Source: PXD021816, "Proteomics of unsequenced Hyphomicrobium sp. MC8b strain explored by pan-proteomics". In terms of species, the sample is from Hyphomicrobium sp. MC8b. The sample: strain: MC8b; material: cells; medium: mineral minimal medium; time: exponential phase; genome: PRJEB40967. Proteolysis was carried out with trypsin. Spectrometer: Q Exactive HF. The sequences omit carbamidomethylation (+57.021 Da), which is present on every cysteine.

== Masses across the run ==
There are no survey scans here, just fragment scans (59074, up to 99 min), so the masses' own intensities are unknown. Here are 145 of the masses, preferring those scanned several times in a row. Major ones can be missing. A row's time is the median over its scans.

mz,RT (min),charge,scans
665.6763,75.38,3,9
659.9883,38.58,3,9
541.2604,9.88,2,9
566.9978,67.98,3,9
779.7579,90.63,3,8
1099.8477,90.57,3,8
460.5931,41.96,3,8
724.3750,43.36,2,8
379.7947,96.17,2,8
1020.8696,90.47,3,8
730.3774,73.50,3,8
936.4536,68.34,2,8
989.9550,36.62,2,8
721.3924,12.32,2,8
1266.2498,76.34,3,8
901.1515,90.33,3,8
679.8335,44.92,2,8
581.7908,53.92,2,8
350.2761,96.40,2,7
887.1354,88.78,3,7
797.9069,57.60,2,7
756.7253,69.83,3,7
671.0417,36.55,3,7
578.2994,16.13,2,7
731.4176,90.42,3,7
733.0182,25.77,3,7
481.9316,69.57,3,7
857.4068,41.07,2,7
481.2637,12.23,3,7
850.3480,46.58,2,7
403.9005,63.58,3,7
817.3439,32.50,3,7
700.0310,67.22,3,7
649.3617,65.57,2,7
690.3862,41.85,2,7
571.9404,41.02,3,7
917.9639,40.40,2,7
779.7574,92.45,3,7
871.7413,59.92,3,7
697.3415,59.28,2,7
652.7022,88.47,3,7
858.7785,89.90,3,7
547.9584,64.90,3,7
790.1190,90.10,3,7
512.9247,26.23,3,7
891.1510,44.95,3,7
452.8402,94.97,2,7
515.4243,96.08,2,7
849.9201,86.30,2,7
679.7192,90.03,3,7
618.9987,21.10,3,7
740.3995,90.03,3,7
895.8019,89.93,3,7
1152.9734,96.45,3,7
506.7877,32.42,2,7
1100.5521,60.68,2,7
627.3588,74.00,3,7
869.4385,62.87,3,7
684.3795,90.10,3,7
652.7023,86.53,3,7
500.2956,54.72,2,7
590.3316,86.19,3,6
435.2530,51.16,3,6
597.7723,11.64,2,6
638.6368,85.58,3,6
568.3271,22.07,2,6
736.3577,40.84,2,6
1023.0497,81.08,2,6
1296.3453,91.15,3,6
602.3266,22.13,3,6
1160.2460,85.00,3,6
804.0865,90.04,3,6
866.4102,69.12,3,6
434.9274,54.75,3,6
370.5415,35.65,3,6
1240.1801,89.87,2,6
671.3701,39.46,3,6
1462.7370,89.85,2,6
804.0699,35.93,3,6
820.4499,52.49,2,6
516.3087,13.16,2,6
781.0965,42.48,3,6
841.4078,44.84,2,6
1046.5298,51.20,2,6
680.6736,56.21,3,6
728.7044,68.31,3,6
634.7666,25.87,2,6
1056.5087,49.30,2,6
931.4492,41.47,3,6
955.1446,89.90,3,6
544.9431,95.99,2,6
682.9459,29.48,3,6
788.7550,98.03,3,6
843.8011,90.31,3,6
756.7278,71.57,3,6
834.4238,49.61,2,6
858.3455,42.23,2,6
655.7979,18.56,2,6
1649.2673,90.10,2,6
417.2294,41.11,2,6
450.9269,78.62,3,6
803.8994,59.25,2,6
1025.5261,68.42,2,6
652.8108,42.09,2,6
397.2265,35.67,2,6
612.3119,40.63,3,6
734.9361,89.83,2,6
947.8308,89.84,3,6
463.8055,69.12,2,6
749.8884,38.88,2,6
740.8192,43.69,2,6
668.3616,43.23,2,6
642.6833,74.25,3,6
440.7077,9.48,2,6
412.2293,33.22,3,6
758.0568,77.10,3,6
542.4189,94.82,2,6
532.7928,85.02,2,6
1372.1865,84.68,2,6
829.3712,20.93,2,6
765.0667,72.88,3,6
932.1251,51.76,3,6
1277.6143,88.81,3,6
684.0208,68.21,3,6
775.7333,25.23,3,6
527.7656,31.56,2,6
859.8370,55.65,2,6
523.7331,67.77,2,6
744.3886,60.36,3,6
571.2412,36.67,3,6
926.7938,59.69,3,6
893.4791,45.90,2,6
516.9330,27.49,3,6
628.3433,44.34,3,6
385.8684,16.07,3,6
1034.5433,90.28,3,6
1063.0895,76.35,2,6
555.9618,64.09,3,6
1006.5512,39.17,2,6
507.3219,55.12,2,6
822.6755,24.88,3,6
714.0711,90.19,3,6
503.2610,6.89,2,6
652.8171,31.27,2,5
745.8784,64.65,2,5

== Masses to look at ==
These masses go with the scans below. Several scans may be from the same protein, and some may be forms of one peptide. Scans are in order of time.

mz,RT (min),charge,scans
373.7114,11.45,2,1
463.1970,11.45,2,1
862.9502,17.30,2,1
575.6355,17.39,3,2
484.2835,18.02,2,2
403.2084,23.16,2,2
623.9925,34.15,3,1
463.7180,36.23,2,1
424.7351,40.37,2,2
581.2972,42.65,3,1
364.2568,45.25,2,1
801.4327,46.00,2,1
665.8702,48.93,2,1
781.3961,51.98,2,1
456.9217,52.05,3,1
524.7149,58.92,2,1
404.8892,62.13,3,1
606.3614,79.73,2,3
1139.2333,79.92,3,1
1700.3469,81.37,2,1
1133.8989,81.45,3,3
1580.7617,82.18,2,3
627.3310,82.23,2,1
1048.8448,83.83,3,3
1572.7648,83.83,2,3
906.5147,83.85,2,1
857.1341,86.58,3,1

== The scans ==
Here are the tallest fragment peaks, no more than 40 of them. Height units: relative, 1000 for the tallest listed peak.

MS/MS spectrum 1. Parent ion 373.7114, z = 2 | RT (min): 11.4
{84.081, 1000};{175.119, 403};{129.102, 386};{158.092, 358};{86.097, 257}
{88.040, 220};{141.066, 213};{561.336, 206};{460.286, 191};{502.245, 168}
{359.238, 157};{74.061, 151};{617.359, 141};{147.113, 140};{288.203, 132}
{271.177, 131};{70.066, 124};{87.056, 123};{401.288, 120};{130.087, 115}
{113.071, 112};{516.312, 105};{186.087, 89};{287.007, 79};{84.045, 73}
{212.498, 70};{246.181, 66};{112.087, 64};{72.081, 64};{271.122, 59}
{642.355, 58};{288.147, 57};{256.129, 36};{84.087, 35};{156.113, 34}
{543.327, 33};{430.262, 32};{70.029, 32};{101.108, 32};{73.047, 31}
Matched peaks: y1 175.119, y2 288.203, y3 359.238, y4 460.286, y5 561.336, b2 186.087, y2-17 271.177, y5-18 543.327, a1 87.056, a2 158.092, immonium T 74.061, immonium L/I 86.097, immonium R-17 112.087
Interpretation: NATTALR
Chance of being right: 99%
Alternative assignments: nothing close

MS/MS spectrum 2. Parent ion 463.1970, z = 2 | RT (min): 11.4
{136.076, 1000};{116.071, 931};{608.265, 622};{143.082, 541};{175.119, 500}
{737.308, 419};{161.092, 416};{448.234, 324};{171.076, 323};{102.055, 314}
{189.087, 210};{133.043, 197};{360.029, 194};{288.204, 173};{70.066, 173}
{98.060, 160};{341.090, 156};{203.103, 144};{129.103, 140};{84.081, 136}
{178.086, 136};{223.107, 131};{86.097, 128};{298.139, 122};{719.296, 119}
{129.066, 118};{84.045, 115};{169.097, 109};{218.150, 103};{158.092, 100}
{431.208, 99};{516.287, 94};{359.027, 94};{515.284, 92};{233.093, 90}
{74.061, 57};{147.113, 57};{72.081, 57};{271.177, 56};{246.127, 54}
Matched peaks: y1 175.119, y2 288.204, y3 448.234, y4 608.265, y5 737.308, b2 189.087, y1-17 158.092, y2-17 271.177, y3-17 431.208, y5-18 719.296, b2-18 171.076, a2 161.092, immonium T 74.061, immonium E-18 84.045, immonium L/I 86.097, immonium E 102.055, immonium C(cam) 133.043
Interpretation: STECCLR
Chance of being right: 99%
Alternative assignments: nothing close

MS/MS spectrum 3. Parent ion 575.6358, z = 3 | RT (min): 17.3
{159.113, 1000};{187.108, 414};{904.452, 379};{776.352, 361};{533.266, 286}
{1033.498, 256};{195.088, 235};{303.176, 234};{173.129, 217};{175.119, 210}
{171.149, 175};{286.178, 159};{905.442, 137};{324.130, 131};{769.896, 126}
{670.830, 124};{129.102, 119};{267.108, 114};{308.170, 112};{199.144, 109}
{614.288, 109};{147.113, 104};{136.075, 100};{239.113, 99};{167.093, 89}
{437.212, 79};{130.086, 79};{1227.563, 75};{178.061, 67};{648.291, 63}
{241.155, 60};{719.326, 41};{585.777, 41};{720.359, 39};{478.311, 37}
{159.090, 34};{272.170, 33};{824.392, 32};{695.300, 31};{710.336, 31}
Matched peaks: y1 175.119, y2 303.176, y4 533.266, y5 648.291, y6 719.326, y7 776.352, y8 904.452, y9 1033.498, y10^2 585.777, y11 1227.563, y11^2 614.288, y12^2 670.830, y13^2 720.359, y14^2 769.896, b2 187.108, b3 286.178, a2 159.113, GH-28 internal 167.093, VV-28 internal 171.149, GH internal 195.088, VV internal 199.144, HE-28 internal 239.113, HE internal 267.108, LGH internal 308.170, GHE internal 324.130, LGHE internal 437.212
Interpretation: SVVVLGHEKGADTEQR
Chance of being right: 99%
Alternative assignments: nothing close

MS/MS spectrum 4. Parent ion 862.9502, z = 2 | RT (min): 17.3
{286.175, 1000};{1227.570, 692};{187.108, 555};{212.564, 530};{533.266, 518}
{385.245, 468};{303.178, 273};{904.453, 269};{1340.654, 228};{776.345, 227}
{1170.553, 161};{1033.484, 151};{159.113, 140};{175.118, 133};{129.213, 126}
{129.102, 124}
Same neutral mass as scan 3, in a different charge state and at about the same time. The peaks in common include that scan's b3, y1, y2, y4, y7, y8, y9 and y11.
Matched peaks: y1 175.118, y2 303.178, y4 533.266, y7 776.345, y8 904.453, y9 1033.484, y10 1170.553, y11 1227.570, y12 1340.654, b2 187.108, b3 286.175, b4 385.245, a2 159.113
Interpretation: SVVVLGHEKGADTEQR
Chance of being right: 99%
Alternative assignments: nothing close

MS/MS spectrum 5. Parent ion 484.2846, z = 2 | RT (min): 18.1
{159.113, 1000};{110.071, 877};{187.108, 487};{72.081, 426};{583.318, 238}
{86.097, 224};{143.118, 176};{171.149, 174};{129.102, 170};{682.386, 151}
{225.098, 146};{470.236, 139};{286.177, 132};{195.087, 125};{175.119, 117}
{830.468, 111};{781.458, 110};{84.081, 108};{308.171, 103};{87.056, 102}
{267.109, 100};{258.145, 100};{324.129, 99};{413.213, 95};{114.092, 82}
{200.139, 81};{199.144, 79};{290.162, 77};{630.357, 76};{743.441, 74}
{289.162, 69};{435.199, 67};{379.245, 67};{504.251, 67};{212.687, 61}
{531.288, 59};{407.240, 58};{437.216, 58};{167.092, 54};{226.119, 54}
Relative to scan 3, this peptide measures about 757.33 Da lighter. Shared peaks include that scan's b2 and b3. Moved by the same mass: that scan's y11 to 470.236 (y4 here).
Matched peaks: y3 413.213, y4 470.236, y5 583.318, y6 682.386, y7 781.458, b2 187.108, b3 286.177, y1-18 129.102, y2-18 258.145, a2 159.113, GH-28 internal 167.092, VV-28 internal 171.149, GH internal 195.087, VV internal 199.144, HE internal 267.109, LGH internal 308.171, GHE internal 324.129, VLGH internal 407.240, LGHE internal 437.216, immonium V 72.081, immonium K-17 84.081, immonium L/I 86.097, immonium H 110.071
Interpretation: SVVVLGHEK
Chance of being right: 99%
Alternative assignments: nothing close

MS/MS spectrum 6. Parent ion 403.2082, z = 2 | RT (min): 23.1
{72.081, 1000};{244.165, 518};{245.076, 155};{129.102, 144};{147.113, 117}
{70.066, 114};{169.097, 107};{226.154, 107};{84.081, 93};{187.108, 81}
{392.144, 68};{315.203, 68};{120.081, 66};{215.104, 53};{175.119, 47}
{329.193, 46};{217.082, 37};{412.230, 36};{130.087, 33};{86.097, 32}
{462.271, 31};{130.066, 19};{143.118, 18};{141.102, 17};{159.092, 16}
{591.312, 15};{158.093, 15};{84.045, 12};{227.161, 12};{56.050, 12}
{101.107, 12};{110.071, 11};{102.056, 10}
Matched peaks: y1 147.113, y2 244.165, y3 315.203, y4 462.271, y5 591.312, b2 215.104, y1-18 129.102, y1-17 130.087, y2-18 226.154, a2 187.108, AP-28 internal 141.102, AP internal 169.097, DE-28 internal 217.082, DE internal 245.076, DEF internal 392.144, immonium P 70.066, immonium V 72.081, immonium E-18 84.045, immonium K-17 84.081, immonium K 101.107, immonium E 102.056, immonium F 120.081
Interpretation: VDEFAPK
Chance of being right: 99%
Alternative assignments: nothing close

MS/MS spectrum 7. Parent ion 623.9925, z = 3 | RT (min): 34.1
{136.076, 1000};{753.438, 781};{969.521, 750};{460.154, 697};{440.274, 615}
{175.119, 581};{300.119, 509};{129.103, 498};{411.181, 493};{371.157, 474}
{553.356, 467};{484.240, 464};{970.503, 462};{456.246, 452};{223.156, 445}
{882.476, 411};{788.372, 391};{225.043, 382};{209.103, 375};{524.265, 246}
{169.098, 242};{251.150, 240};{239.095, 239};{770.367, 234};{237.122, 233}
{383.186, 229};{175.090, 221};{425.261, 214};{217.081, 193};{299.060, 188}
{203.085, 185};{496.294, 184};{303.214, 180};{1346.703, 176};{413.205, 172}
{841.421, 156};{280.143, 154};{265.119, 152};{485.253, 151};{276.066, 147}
Matched peaks: y2 303.214, y3 440.274, y4 553.356, y6 753.438, y7 882.476, y8 969.521, y8^2 485.253, y11 1346.703, b2 203.085, b4 411.181, b5 524.265, b7 788.372, y1-18 129.103, b7-18 770.367, a2 175.090, a4 383.186, AH internal 209.103, SE internal 217.081, HI-28 internal 223.156, TY-28 internal 237.122, HI internal 251.150, TY internal 265.119, AAH internal 280.143, immonium Y 136.076
Interpretation: MAAHITYLSEEALHRK
Chance of being right: 99%
Alternative assignments: nothing close

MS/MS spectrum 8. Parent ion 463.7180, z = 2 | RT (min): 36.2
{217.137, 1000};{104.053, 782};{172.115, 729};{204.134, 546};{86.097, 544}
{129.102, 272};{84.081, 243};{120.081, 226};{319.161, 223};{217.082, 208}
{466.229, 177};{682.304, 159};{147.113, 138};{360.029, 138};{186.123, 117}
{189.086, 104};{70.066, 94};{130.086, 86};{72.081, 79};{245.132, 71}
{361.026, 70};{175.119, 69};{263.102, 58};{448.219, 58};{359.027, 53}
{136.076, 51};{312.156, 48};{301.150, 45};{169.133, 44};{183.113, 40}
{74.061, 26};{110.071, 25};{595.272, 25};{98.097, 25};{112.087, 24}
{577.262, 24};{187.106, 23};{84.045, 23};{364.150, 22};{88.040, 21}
Matched peaks: y1 147.113, y2 204.134, y3 319.161, y4 466.229, y5 595.272, y6 682.304, b2 245.132, y1-18 129.102, y1-17 130.086, y2-18 186.123, y2-17 187.106, y3-18 301.150, y4-18 448.219, y5-18 577.262, a2 217.137, SE-28 internal 189.086, SE internal 217.082, FD internal 263.102, SEF internal 364.150, immonium E-18 84.045, immonium K-17 84.081, immonium L/I 86.097, immonium D 88.040, immonium M 104.053, immonium F 120.081
Interpretation: MLSEFDGK
Chance of being right: 99%
Alternative assignments: nothing close

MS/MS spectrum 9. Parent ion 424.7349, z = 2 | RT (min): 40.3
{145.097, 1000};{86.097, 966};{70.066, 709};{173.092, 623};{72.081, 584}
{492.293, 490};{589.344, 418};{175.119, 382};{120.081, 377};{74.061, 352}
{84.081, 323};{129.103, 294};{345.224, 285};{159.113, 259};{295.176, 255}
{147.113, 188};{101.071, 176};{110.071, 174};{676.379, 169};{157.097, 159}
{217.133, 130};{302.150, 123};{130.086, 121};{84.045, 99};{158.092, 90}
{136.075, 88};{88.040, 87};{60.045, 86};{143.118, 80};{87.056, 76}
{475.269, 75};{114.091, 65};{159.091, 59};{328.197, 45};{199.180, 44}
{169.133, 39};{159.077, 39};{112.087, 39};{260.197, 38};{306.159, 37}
Matched peaks: y1 175.119, y3 345.224, y4 492.293, y5 589.344, y5^2 295.176, y6 676.379, b2 173.092, y1-17 158.092, y3-17 328.197, y4-17 475.269, a1 74.061, a2 145.097, AS internal 159.077, PFG internal 302.150, immonium S 60.045, immonium P 70.066, immonium L/I 86.097, immonium R-17 112.087, immonium F 120.081
Interpretation: TASPFGIR
Chance of being right: 99%
Alternative assignments: nothing close

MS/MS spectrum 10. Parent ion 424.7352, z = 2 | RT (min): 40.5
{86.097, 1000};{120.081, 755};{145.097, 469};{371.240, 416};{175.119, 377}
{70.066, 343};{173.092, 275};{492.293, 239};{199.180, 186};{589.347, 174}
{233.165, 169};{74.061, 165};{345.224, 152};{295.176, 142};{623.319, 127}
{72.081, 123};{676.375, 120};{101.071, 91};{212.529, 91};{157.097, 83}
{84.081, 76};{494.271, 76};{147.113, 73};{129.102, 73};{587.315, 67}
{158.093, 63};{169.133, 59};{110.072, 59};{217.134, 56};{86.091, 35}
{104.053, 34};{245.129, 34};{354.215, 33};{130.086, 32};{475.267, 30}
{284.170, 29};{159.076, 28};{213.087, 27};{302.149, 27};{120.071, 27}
The same precursor as scan 9 and at about the same time. Recurring here: scan 9's b2, y1, y3, y4, y5, y5^2 and y6.
Matched peaks: y1 175.119, y3 345.224, y4 492.293, y5 589.347, y5^2 295.176, y6 676.375, b2 173.092, y1-17 158.093, y4-17 475.267, a1 74.061, a2 145.097, AS internal 159.076, PF-28 internal 217.134, PF internal 245.129, PFG internal 302.149, immonium P 70.066, immonium L/I 86.097, immonium F 120.081
Interpretation: TASPFGIR
Chance of being right: 98%
Alternative assignments: nothing close

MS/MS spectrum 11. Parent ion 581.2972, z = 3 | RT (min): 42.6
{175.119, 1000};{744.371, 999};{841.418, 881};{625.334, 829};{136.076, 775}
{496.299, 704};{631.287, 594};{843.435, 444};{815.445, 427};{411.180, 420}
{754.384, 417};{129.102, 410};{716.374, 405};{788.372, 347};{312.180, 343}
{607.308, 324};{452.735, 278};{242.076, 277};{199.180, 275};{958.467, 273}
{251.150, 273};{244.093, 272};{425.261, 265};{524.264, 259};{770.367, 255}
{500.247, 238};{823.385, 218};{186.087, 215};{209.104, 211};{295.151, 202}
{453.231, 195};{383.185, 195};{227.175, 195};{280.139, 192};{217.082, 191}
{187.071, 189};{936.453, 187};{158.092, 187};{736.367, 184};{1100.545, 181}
Against scan 7, this peptide measures about 128.09 Da lighter. Shared peaks include that scan's b4, b5 and b7. Shifted by that mass: that scan's y3 to 312.180 (y2 here), y4 to 425.261 (y3 here), y7 to 754.384 (y6 here), y8 to 841.418 (y7 here).
Matched peaks: y1 175.119, y2 312.180, y3 425.261, y4 496.299, y5 625.334, y6 754.384, y7 841.418, b4 411.180, b5 524.264, b7 788.372, y1-17 158.092, y2-17 295.151, y6-18 736.367, y9-17 1100.545, b6-18 607.308, b7-18 770.367, a4 383.185, AH internal 209.104, SE internal 217.082, HI internal 251.150, AAH internal 280.139, immonium Y 136.076
Interpretation: MAAHITYLSEEALHR
Chance of being right: 99%
Alternative assignments: nothing close

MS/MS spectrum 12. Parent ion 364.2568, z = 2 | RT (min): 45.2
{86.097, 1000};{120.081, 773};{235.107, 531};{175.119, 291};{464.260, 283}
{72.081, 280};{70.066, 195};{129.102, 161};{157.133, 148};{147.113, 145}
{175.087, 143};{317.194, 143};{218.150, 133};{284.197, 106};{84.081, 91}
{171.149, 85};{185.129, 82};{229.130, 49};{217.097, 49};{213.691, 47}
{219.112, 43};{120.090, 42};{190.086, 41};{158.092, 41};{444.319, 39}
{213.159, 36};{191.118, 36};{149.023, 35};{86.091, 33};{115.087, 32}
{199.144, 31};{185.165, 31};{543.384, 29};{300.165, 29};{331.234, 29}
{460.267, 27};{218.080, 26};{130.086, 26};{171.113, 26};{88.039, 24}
Matched peaks: y1 147.113, y2 218.150, y3 331.234, y4 444.319, b2 213.159, b3 284.197, y1-18 129.102, y1-17 130.086, a2 185.165, immonium V 72.081, immonium K-17 84.081, immonium L/I 86.097
Interpretation: VIALLAK
Chance of being right: 80%
Alternative assignments: nothing close

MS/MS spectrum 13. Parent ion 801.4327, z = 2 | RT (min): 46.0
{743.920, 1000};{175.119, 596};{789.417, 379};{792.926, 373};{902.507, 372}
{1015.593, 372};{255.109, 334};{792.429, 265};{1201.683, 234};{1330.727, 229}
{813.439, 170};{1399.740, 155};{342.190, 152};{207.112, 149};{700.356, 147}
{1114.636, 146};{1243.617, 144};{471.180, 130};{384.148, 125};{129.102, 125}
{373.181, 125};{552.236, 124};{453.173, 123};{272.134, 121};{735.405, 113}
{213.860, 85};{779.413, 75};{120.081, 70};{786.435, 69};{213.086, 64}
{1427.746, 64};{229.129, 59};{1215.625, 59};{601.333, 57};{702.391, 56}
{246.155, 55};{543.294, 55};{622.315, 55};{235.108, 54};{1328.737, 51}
Matched peaks: y1 175.119, y2 246.155, y6 601.333, y7 702.391, y8 789.417, y9 902.507, y10 1015.593, y11 1114.636, y12 1201.683, y13 1330.727, y14^2 743.920, b2 272.134, b6 700.356, b7 813.439, b12 1243.617, b12^2 622.315, b14 1427.746, y2-17 229.129, y14-17^2 735.405, b2-17 255.109, b3-17 384.148, b4-17 471.180, a3 373.181, a12 1215.625, a14 1399.740, parent-18^2 792.429, parent-17^2 792.926
Interpretation: DRESVIISTGNAIAR
Chance of being right: 99%
Alternative assignments: nothing close

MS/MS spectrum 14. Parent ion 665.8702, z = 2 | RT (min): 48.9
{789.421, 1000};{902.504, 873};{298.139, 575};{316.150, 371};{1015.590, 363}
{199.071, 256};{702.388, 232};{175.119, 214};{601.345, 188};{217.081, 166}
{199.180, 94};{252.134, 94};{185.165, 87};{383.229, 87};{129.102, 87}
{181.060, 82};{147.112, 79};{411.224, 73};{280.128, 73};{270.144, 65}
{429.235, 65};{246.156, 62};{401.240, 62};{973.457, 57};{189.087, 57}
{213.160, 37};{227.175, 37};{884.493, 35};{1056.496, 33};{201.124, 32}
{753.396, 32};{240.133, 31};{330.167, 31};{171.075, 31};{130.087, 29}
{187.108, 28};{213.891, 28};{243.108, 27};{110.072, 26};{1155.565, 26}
Relative to scan 13, the neutral mass is about 271.12 Da lighter. The peaks in common include that scan's y1, y2, y6, y7, y8, y9 and y10. Moved by the same mass: scan 13's b6 to 429.235 (b4 here).
Matched peaks: y1 175.119, y2 246.156, y6 601.345, y7 702.388, y8 789.421, y9 902.504, y10 1015.590, b2 217.081, b3 316.150, b4 429.235, y9-18 884.493, b2-18 199.071, b3-18 298.139, b4-18 411.224, a2 189.087, a4 401.240, VI-28 internal 185.165, SV internal 187.108, II-28 internal 199.180, IS internal 201.124, VI internal 213.160, II internal 227.175, GNA internal 243.108
Interpretation: ESVIISTGNAIAR
Chance of being right: 99%
Alternative assignments: nothing close

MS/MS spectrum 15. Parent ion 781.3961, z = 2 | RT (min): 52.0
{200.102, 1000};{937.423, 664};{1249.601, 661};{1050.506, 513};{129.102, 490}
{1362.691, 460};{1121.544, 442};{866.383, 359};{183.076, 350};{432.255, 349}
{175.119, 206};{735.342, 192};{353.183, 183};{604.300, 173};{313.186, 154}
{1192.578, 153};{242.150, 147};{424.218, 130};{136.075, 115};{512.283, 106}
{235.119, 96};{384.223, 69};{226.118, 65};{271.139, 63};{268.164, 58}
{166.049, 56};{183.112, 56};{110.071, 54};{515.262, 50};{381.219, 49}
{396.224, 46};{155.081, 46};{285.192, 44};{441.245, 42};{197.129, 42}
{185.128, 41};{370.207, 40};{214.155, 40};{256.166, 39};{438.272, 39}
Matched peaks: y1 175.119, y3 432.255, y5 604.300, y6 735.342, y7 866.383, y8 937.423, y9 1050.506, y10 1121.544, y11 1192.578, y12 1249.601, y13 1362.691, b2 200.102, b3 313.186, b4 370.207, b5 441.245, b6 512.283, b2-17 183.076, b4-17 353.183, b5-17 424.218, a3 285.192, AL internal 185.128, QI-28 internal 214.155, QI internal 242.150, AAL internal 256.166
Interpretation: AQIGAALAMMGDKER
Chance of being right: 99%
Alternative assignments: nothing close

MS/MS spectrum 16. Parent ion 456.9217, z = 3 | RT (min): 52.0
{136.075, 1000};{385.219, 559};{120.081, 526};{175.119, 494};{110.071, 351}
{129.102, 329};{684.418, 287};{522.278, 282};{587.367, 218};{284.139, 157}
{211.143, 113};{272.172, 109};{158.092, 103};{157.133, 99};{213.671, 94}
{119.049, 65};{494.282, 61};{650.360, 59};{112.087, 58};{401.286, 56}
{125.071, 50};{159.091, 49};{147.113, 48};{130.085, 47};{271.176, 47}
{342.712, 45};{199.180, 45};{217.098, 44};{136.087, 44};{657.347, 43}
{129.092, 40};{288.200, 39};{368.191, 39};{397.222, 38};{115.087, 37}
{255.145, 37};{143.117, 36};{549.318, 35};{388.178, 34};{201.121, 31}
Matched peaks: y1 175.119, y2 288.200, y3 401.286, y4 587.367, y5 684.418, y5^2 342.712, b3 385.219, b4 522.278, y1-17 158.092, y2-17 271.176, b3-17 368.191, a4 494.282, PW internal 284.139, PWL internal 397.222, immonium H 110.071, immonium R-17 112.087, immonium Y 136.075, immonium W 159.091
Interpretation: RLDHYPWLLR
Chance of being right: 99%
Alternative assignments: nothing close

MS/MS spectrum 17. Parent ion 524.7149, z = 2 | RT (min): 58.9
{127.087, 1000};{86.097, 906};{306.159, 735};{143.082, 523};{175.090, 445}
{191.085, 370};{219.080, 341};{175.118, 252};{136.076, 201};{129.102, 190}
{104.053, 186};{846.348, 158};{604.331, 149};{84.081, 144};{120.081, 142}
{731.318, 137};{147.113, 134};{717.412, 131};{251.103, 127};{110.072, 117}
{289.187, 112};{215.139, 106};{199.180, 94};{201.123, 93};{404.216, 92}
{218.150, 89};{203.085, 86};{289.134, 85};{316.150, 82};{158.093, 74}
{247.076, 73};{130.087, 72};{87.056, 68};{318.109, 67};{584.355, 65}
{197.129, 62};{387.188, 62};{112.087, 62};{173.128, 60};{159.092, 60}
Matched peaks: y1 175.118, y2 306.159, y5 731.318, y6 846.348, b2 203.085, b3 318.109, y1-17 158.093, y2-17 289.134, a2 175.090, immonium M 104.053, immonium R-17 112.087, immonium F 120.081, immonium Y 136.076
Interpretation: AMDYFDMR
Chance of being right: 98%
Alternative assignments: nothing close

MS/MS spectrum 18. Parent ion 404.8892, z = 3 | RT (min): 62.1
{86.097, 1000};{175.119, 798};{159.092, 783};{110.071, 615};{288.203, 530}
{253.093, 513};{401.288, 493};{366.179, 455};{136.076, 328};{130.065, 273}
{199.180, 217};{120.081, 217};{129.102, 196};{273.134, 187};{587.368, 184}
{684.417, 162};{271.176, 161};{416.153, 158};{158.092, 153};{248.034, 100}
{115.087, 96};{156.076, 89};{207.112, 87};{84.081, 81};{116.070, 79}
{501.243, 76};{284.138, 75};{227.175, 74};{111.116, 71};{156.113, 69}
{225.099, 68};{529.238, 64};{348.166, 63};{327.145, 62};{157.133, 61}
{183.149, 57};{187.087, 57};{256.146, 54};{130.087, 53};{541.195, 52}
Compared with scan 16, this peptide measures about 156.10 Da lighter. Recurring here: that scan's y1, y2, y3, y4 and y5. Shifted by that mass: scan 16's b4 to 366.179 (b3 here).
Matched peaks: y1 175.119, y2 288.203, y3 401.288, y4 587.368, y5 684.417, b3 366.179, b4 529.238, y1-17 158.092, y2-17 271.176, b3-18 348.166, a4 501.243, LL-28 internal 199.180, DH-28 internal 225.099, LL internal 227.175, DH internal 253.093, PW-28 internal 256.146, PW internal 284.138, DHY internal 416.153, immonium L/I 86.097, immonium H 110.071, immonium Y 136.076, immonium W 159.092
Interpretation: LDHYPWLLR
Chance of being right: 99%
Alternative assignments: nothing close

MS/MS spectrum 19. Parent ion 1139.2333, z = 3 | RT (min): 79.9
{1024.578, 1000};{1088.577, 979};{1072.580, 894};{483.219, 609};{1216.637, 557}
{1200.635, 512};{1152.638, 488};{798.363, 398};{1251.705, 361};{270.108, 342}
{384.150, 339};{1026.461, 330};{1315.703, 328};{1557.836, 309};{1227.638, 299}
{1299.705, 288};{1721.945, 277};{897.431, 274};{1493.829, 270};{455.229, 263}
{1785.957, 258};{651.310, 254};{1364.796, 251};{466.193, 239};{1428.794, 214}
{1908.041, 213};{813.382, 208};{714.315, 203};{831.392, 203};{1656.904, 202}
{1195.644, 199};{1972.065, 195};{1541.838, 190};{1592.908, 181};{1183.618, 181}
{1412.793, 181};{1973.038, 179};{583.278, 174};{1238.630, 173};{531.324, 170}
Matched peaks: y4 531.324, y9 1088.577, y10 1216.637, y11 1315.703, y12 1428.794, y13 1557.836, y14 1656.904, y15 1785.957, y17 1972.065, y22^2 1227.638, b8 831.392, y9-64 1024.578, y10-64 1152.638, y11-64 1251.705, y12-64 1364.796, y13-64 1493.829, y14-64 1592.908, y15-64 1721.945, y17-64 1908.041, b6-18 583.278, b7-18 714.315, b8-18 813.382, PGD internal 270.108, PGDN internal 384.150, PGDNV internal 483.219
Interpretation: LAEGTEMVMPGDNVSVT[Formyl]VELVQPIAM[Oxidation]EEKVR
Chance of being right: 35%
Alternative assignments: nothing close

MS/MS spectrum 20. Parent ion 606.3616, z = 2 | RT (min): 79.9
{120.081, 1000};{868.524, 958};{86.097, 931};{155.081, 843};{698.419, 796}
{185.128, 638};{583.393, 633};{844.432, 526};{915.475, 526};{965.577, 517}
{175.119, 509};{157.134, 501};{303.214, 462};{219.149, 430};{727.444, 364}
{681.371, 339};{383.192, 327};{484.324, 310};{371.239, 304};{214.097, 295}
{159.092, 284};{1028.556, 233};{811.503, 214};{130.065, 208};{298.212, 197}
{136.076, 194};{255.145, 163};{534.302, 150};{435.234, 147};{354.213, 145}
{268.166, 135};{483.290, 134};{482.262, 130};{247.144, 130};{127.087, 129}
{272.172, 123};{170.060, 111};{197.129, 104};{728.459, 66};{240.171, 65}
Matched peaks: no ion series assigned
Interpretation: not identified

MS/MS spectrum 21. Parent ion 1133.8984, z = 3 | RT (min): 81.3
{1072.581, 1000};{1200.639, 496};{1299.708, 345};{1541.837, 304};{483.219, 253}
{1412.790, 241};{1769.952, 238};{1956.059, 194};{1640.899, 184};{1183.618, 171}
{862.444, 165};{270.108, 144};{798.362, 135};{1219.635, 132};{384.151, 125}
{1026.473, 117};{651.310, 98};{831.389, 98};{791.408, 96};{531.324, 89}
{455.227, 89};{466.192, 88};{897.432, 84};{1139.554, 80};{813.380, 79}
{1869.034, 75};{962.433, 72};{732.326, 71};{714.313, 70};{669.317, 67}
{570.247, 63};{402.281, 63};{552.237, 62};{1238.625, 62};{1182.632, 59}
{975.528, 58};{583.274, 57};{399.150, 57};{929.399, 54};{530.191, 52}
Matched peaks: y3 402.281, y4 531.324, y6 791.408, y7 862.444, y8 975.528, y9 1072.581, y10 1200.639, y11 1299.708, y12 1412.790, y13 1541.837, y14 1640.899, y15 1769.952, y17 1956.059, y22^2 1219.635, b7 732.326, b8 831.389, b9 962.433, y10-18 1182.632, y10-17 1183.618, b6-18 583.274, b7-18 714.313, b8-18 813.380, PGD internal 270.108, PGDN internal 384.151, PGDNV internal 483.219, PGDNVS internal 570.247
Interpretation: LAEGTEMVMPGDNVSVT[Formyl]VELVQPIAMEEKVR
Chance of being right: 85%
Alternative assignments: nothing close

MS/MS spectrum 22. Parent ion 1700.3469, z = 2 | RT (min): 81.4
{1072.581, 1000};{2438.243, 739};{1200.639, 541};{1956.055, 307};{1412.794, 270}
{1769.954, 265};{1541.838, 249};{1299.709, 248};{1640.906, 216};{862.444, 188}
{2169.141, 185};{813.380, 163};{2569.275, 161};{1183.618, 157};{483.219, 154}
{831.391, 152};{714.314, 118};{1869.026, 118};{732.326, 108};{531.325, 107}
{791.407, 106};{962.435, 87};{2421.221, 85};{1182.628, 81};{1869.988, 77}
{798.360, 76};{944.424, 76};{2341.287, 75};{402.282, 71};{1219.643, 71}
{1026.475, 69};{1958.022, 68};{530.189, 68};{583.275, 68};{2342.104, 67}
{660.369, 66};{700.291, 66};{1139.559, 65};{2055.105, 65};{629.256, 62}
Same neutral mass as scan 21, in a different charge state and at about the same time. Shared peaks include that scan's y10, y11, y12, y13, y14, y15, y17 and y22^2.
Matched peaks: y3 402.282, y4 531.325, y5 660.369, y6 791.407, y7 862.444, y9 1072.581, y10 1200.639, y11 1299.709, y12 1412.794, y13 1541.838, y14 1640.906, y15 1769.954, y16 1869.026, y17 1956.055, y18 2055.105, y19 2169.141, y22 2438.243, y22^2 1219.643, y23 2569.275, b7 732.326, b8 831.391, b9 962.435, y10-18 1182.628, y10-17 1183.618, y22-17 2421.221, b6-18 583.275, b7-18 714.314, b8-18 813.380, b9-18 944.424, PGDNV internal 483.219
Interpretation: LAEGTEMVMPGDNVSVT[Formyl]VELVQPIAMEEKVR
Chance of being right: 90%
Alternative assignments: nothing close

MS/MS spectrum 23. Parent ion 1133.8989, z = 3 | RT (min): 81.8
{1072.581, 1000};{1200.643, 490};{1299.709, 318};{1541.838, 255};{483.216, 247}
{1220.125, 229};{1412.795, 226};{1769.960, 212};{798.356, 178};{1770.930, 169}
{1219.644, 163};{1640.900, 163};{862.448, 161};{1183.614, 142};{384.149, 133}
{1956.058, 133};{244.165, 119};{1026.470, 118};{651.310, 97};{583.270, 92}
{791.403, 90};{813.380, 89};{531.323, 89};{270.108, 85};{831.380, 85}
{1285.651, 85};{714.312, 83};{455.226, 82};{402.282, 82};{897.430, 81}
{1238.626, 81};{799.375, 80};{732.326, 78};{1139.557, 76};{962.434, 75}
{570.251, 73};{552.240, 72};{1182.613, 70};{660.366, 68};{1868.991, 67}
Same precursor as scan 21. Recurring here: that scan's y10, y11, y12, y13, y14, y15, y17 and y22^2.
Matched peaks: y3 402.282, y4 531.323, y5 660.366, y6 791.403, y7 862.448, y9 1072.581, y10 1200.643, y11 1299.709, y12 1412.795, y13 1541.838, y14 1640.900, y15 1769.960, y16 1868.991, y17 1956.058, y22^2 1219.644, b7 732.326, b8 831.380, b9 962.434, y10-18 1182.613, y10-17 1183.614, b6-18 583.270, b7-18 714.312, b8-18 813.380, PGD internal 270.108, PGDN internal 384.149, PGDNV internal 483.216, PGDNVS internal 570.251
Interpretation: LAEGTEMVMPGDNVSVT[Formyl]VELVQPIAMEEKVR
Chance of being right: 85%
Alternative assignments: nothing close

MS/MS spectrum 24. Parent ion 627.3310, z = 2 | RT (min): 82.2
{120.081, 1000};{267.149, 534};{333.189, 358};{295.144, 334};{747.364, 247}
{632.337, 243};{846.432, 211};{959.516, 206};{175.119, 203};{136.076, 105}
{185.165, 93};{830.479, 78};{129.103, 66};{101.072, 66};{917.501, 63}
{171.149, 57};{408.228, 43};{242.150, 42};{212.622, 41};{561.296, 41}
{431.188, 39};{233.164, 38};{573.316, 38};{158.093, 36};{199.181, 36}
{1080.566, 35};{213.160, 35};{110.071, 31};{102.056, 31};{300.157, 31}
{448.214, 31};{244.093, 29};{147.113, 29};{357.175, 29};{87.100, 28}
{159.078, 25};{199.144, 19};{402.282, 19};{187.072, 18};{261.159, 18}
Matched peaks: y1 175.119, y3 333.189, y4 448.214, y5 561.296, y6 632.337, y7 747.364, y8 846.432, y9 959.516, b2 295.144, b3 408.228, y1-17 158.093, y4-17 431.188, a2 267.149, GT internal 159.078, LV-28 internal 185.165, DA internal 187.072, LV internal 213.160, FL-28 internal 233.164, FL internal 261.159, DAL internal 300.157, ALDG internal 357.175, immonium F 120.081
Interpretation: FFLVDALDGTR
Chance of being right: 99%
Alternative assignments: nothing close

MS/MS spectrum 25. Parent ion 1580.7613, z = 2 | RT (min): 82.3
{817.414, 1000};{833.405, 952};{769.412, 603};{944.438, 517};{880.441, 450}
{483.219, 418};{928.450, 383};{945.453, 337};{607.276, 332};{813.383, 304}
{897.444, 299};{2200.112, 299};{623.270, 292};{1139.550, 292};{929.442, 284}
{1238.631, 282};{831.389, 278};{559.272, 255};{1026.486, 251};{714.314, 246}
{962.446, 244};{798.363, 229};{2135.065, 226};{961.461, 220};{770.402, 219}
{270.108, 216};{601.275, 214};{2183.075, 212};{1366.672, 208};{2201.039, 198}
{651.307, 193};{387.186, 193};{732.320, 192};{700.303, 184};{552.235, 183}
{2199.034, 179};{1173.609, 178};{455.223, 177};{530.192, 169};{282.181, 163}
Matched peaks: y4 552.235, y5 623.270, y7 833.405, y8 961.461, y10 1173.609, b6 601.275, b7 732.320, b8 831.389, y3-18 387.186, y5-64 559.272, b7-18 714.314, b8-18 813.383, PGD internal 270.108, PIA internal 282.181, PGDNV internal 483.219
Interpretation: LAEGTEMVMPGDNVS[Formyl]VTVELVQPIAM[Oxidation]EEK
Chance of being right: 40%
Alternative assignments: nothing close

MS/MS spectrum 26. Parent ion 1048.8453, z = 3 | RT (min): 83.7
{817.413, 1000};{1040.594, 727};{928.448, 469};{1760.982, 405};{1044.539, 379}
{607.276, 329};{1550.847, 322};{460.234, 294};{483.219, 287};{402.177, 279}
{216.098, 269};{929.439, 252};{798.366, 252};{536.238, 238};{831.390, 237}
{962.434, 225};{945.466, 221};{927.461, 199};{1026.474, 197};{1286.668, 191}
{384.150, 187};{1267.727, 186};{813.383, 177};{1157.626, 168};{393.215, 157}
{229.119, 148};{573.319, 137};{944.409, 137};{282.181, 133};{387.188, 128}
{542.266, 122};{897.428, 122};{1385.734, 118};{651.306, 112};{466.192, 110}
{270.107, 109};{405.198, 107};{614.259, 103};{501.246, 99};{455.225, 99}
Matched peaks: y3 405.198, y4 536.238, y5 607.276, y7 817.413, y8 945.466, y9 1044.539, y10 1157.626, y11 1286.668, y12 1385.734, b8 831.390, b9 962.434, y3-18 387.188, y8-18 927.461, y8-17 928.448, b8-18 813.383, VT[Formyl] internal 229.119, PGD internal 270.107, PIA internal 282.181, PGDN internal 384.150, PGDNV internal 483.219, PIAME internal 542.266
Interpretation: LAEGTEMVMPGDNVSVT[Formyl]VELVQPIAMEEK
Chance of being right: 25%
Alternative assignments: LAEGTEMVMPGDNVS[Formyl]VTVELVQPIAMEEK 15%
These differ only in where the modification sits.

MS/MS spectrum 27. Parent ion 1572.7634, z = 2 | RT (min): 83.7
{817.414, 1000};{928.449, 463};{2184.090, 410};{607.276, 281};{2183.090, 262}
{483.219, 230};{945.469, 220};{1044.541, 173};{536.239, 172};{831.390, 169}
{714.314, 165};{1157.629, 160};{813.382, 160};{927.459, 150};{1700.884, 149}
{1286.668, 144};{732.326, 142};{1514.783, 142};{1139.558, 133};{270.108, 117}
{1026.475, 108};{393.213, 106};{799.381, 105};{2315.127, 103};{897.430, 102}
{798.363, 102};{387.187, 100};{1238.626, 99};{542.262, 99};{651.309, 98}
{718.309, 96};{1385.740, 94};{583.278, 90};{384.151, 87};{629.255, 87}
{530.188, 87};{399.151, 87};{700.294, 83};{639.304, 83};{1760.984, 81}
Matched peaks: y4 536.239, y5 607.276, y7 817.414, y8 945.469, y9 1044.541, y10 1157.629, y11 1286.668, y12 1385.740, y13 1514.783, y15 1700.884, y20 2183.090, b7 732.326, b8 831.390, y3-18 387.187, y8-18 927.459, y8-17 928.449, b6-18 583.278, b7-18 714.314, b8-18 813.382, PGD internal 270.108, PGDN internal 384.151, PGDNV internal 483.219, PIAME internal 542.262, y20+i 2184.090
Interpretation: LAEGTEMVMPGDNVSVT[Formyl]VELVQPIAMEEK
Chance of being right: 40%
Alternative assignments: nothing close

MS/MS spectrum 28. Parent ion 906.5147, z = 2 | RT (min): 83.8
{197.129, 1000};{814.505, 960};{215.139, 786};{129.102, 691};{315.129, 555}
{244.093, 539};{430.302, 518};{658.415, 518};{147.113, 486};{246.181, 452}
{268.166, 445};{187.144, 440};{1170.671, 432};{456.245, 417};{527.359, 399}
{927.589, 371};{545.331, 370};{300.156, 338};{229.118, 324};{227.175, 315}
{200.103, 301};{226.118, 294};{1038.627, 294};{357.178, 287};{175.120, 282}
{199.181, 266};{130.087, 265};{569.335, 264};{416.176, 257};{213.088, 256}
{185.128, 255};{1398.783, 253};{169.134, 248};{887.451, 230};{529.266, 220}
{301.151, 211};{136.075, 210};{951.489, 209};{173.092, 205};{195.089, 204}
Matched peaks: y1 147.113, y2 246.181, y4 430.302, y5 545.331, y6 658.415, y8 814.505, y9 927.589, y11 1170.671, y13 1398.783, b2 215.139, b5 529.266, y1-18 129.102, y1-17 130.087, y10-17 1038.627, b2-18 197.129, b3-18 268.166, a2 187.144, TA internal 173.092, AI internal 185.128, AQ internal 200.103, DL internal 229.118, QD internal 244.093, IDA internal 300.156, TAQ internal 301.151, AQD internal 315.129, QDL internal 357.178, TAQD internal 416.176
Interpretation: ITAQDLDQLGVIDAIVK
Chance of being right: 90%
Alternative assignments: nothing close

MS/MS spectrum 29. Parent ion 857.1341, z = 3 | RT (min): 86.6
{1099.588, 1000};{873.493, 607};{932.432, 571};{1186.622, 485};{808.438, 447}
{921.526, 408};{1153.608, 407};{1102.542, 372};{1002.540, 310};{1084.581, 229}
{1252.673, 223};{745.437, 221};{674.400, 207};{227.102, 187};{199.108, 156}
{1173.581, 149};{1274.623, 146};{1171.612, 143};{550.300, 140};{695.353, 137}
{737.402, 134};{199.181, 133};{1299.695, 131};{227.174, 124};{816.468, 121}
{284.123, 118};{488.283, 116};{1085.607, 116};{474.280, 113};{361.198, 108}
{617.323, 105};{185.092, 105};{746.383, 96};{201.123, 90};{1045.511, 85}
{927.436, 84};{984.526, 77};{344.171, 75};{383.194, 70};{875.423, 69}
Matched peaks: y2 361.198, y3 474.280, y5 674.400, y6 745.437, y7 816.468, y8 873.493, y9 1002.540, y10 1099.588, y10^2 550.300, y11 1186.622, y12 1299.695, b2 227.174, b6 737.402, b7 808.438, b8 921.526, b9 1084.581, b10 1171.612, y2-17 344.171, y9-18 984.526, b10-18 1153.608, b11-18 1252.673, a2 199.181, SP internal 185.092, PE-28 internal 199.108, IS internal 201.123, PE internal 227.102, PEG internal 284.123
Interpretation: ILMLEHAIYSVISPEGAASIIWR
Chance of being right: 99%
Alternative assignments: nothing close

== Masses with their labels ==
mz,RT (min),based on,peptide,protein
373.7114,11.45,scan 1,NATTALR,accA
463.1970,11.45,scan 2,STECCLR,accA
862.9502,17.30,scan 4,SVVVLGHEKGADTEQR,accA
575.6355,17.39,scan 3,SVVVLGHEKGADTEQR,accA
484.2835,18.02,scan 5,SVVVLGHEK,accA
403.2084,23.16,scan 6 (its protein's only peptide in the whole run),VDEFAPK,Uncharacterized protein (A0A1I7NTA0) (rests on one peptide)
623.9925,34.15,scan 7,MAAHITYLSEEALHRK,metXA
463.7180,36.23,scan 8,MLSEFDGK,accA
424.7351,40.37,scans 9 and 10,TASPFGIR,"Pyruvate/2-oxoglutarate dehydrogenase complex, dihydrolipoamide dehydrogenase (E3) component (A0A1I7NU82)"
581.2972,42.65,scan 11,MAAHITYLSEEALHR,metXA
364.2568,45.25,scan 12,VIALLAK (uncertain),"Pyruvate/2-oxoglutarate dehydrogenase complex, dihydrolipoamide dehydrogenase (E3) component (A0A1I7NU82), if the peptide is right"
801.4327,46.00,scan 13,DRESVIISTGNAIAR,a variant or close relative of accA
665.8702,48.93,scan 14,ESVIISTGNAIAR,a variant or close relative of accA
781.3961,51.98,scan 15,AQIGAALAMMGDKER,-
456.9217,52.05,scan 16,RLDHYPWLLR,Cytochrome bd-I ubiquinol oxidase subunit 1 apoprotein (A0A1I7N5G5)
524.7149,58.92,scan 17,AMDYFDMR,a variant or close relative of metXA
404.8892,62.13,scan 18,LDHYPWLLR,Cytochrome bd-I ubiquinol oxidase subunit 1 apoprotein (A0A1I7N5G5)
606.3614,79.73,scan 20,unassigned,-
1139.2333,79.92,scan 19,LAEGTEMVMPGDNVSVT[Formyl]VELVQPIAM[Oxidation]EEKVR (only a guess),"tuf, if the peptide is right"
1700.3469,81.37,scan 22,LAEGTEMVMPGDNVSVT[Formyl]VELVQPIAMEEKVR,tuf
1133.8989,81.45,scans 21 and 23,LAEGTEMVMPGDNVSVT[Formyl]VELVQPIAMEEKVR,tuf
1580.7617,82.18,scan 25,LAEGTEMVMPGDNVS[Formyl]VTVELVQPIAM[Oxidation]EEK (only a guess),"tuf, if the peptide is right"
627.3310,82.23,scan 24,FFLVDALDGTR,cysQ
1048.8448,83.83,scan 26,LAEGTEMVMPGDNVSVT[Formyl]VELVQPIAMEEK (only a guess),"tuf, if the peptide is right"
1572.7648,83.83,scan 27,LAEGTEMVMPGDNVSVT[Formyl]VELVQPIAMEEK (only a guess),"tuf, if the peptide is right"
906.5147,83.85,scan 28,ITAQDLDQLGVIDAIVK,accA
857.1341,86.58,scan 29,ILMLEHAIYSVISPEGAASIIWR,accA

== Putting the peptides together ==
- Scans 1, 2, 3, 4, 5, 8, 13, 14, 28 and 29: 9 peptides of Acetyl-coenzyme A carboxylase carboxyl transferase subunit alpha (accA, A0A1I7NRY4, Hyphomicrobium facile) or of its close relatives.
- Scans 7, 11 and 17: 3 peptides of Homoserine O-acetyltransferase (metXA, A0A1I7NQ76, Hyphomicrobium facile) or of its close relatives.
- Scans 16 and 18: 2 peptides of Cytochrome bd-I ubiquinol oxidase subunit 1 apoprotein (SAMN04488557_1365, A0A1I7N5G5, Hyphomicrobium facile). These scans cover residues 420-429 of its 525 residues.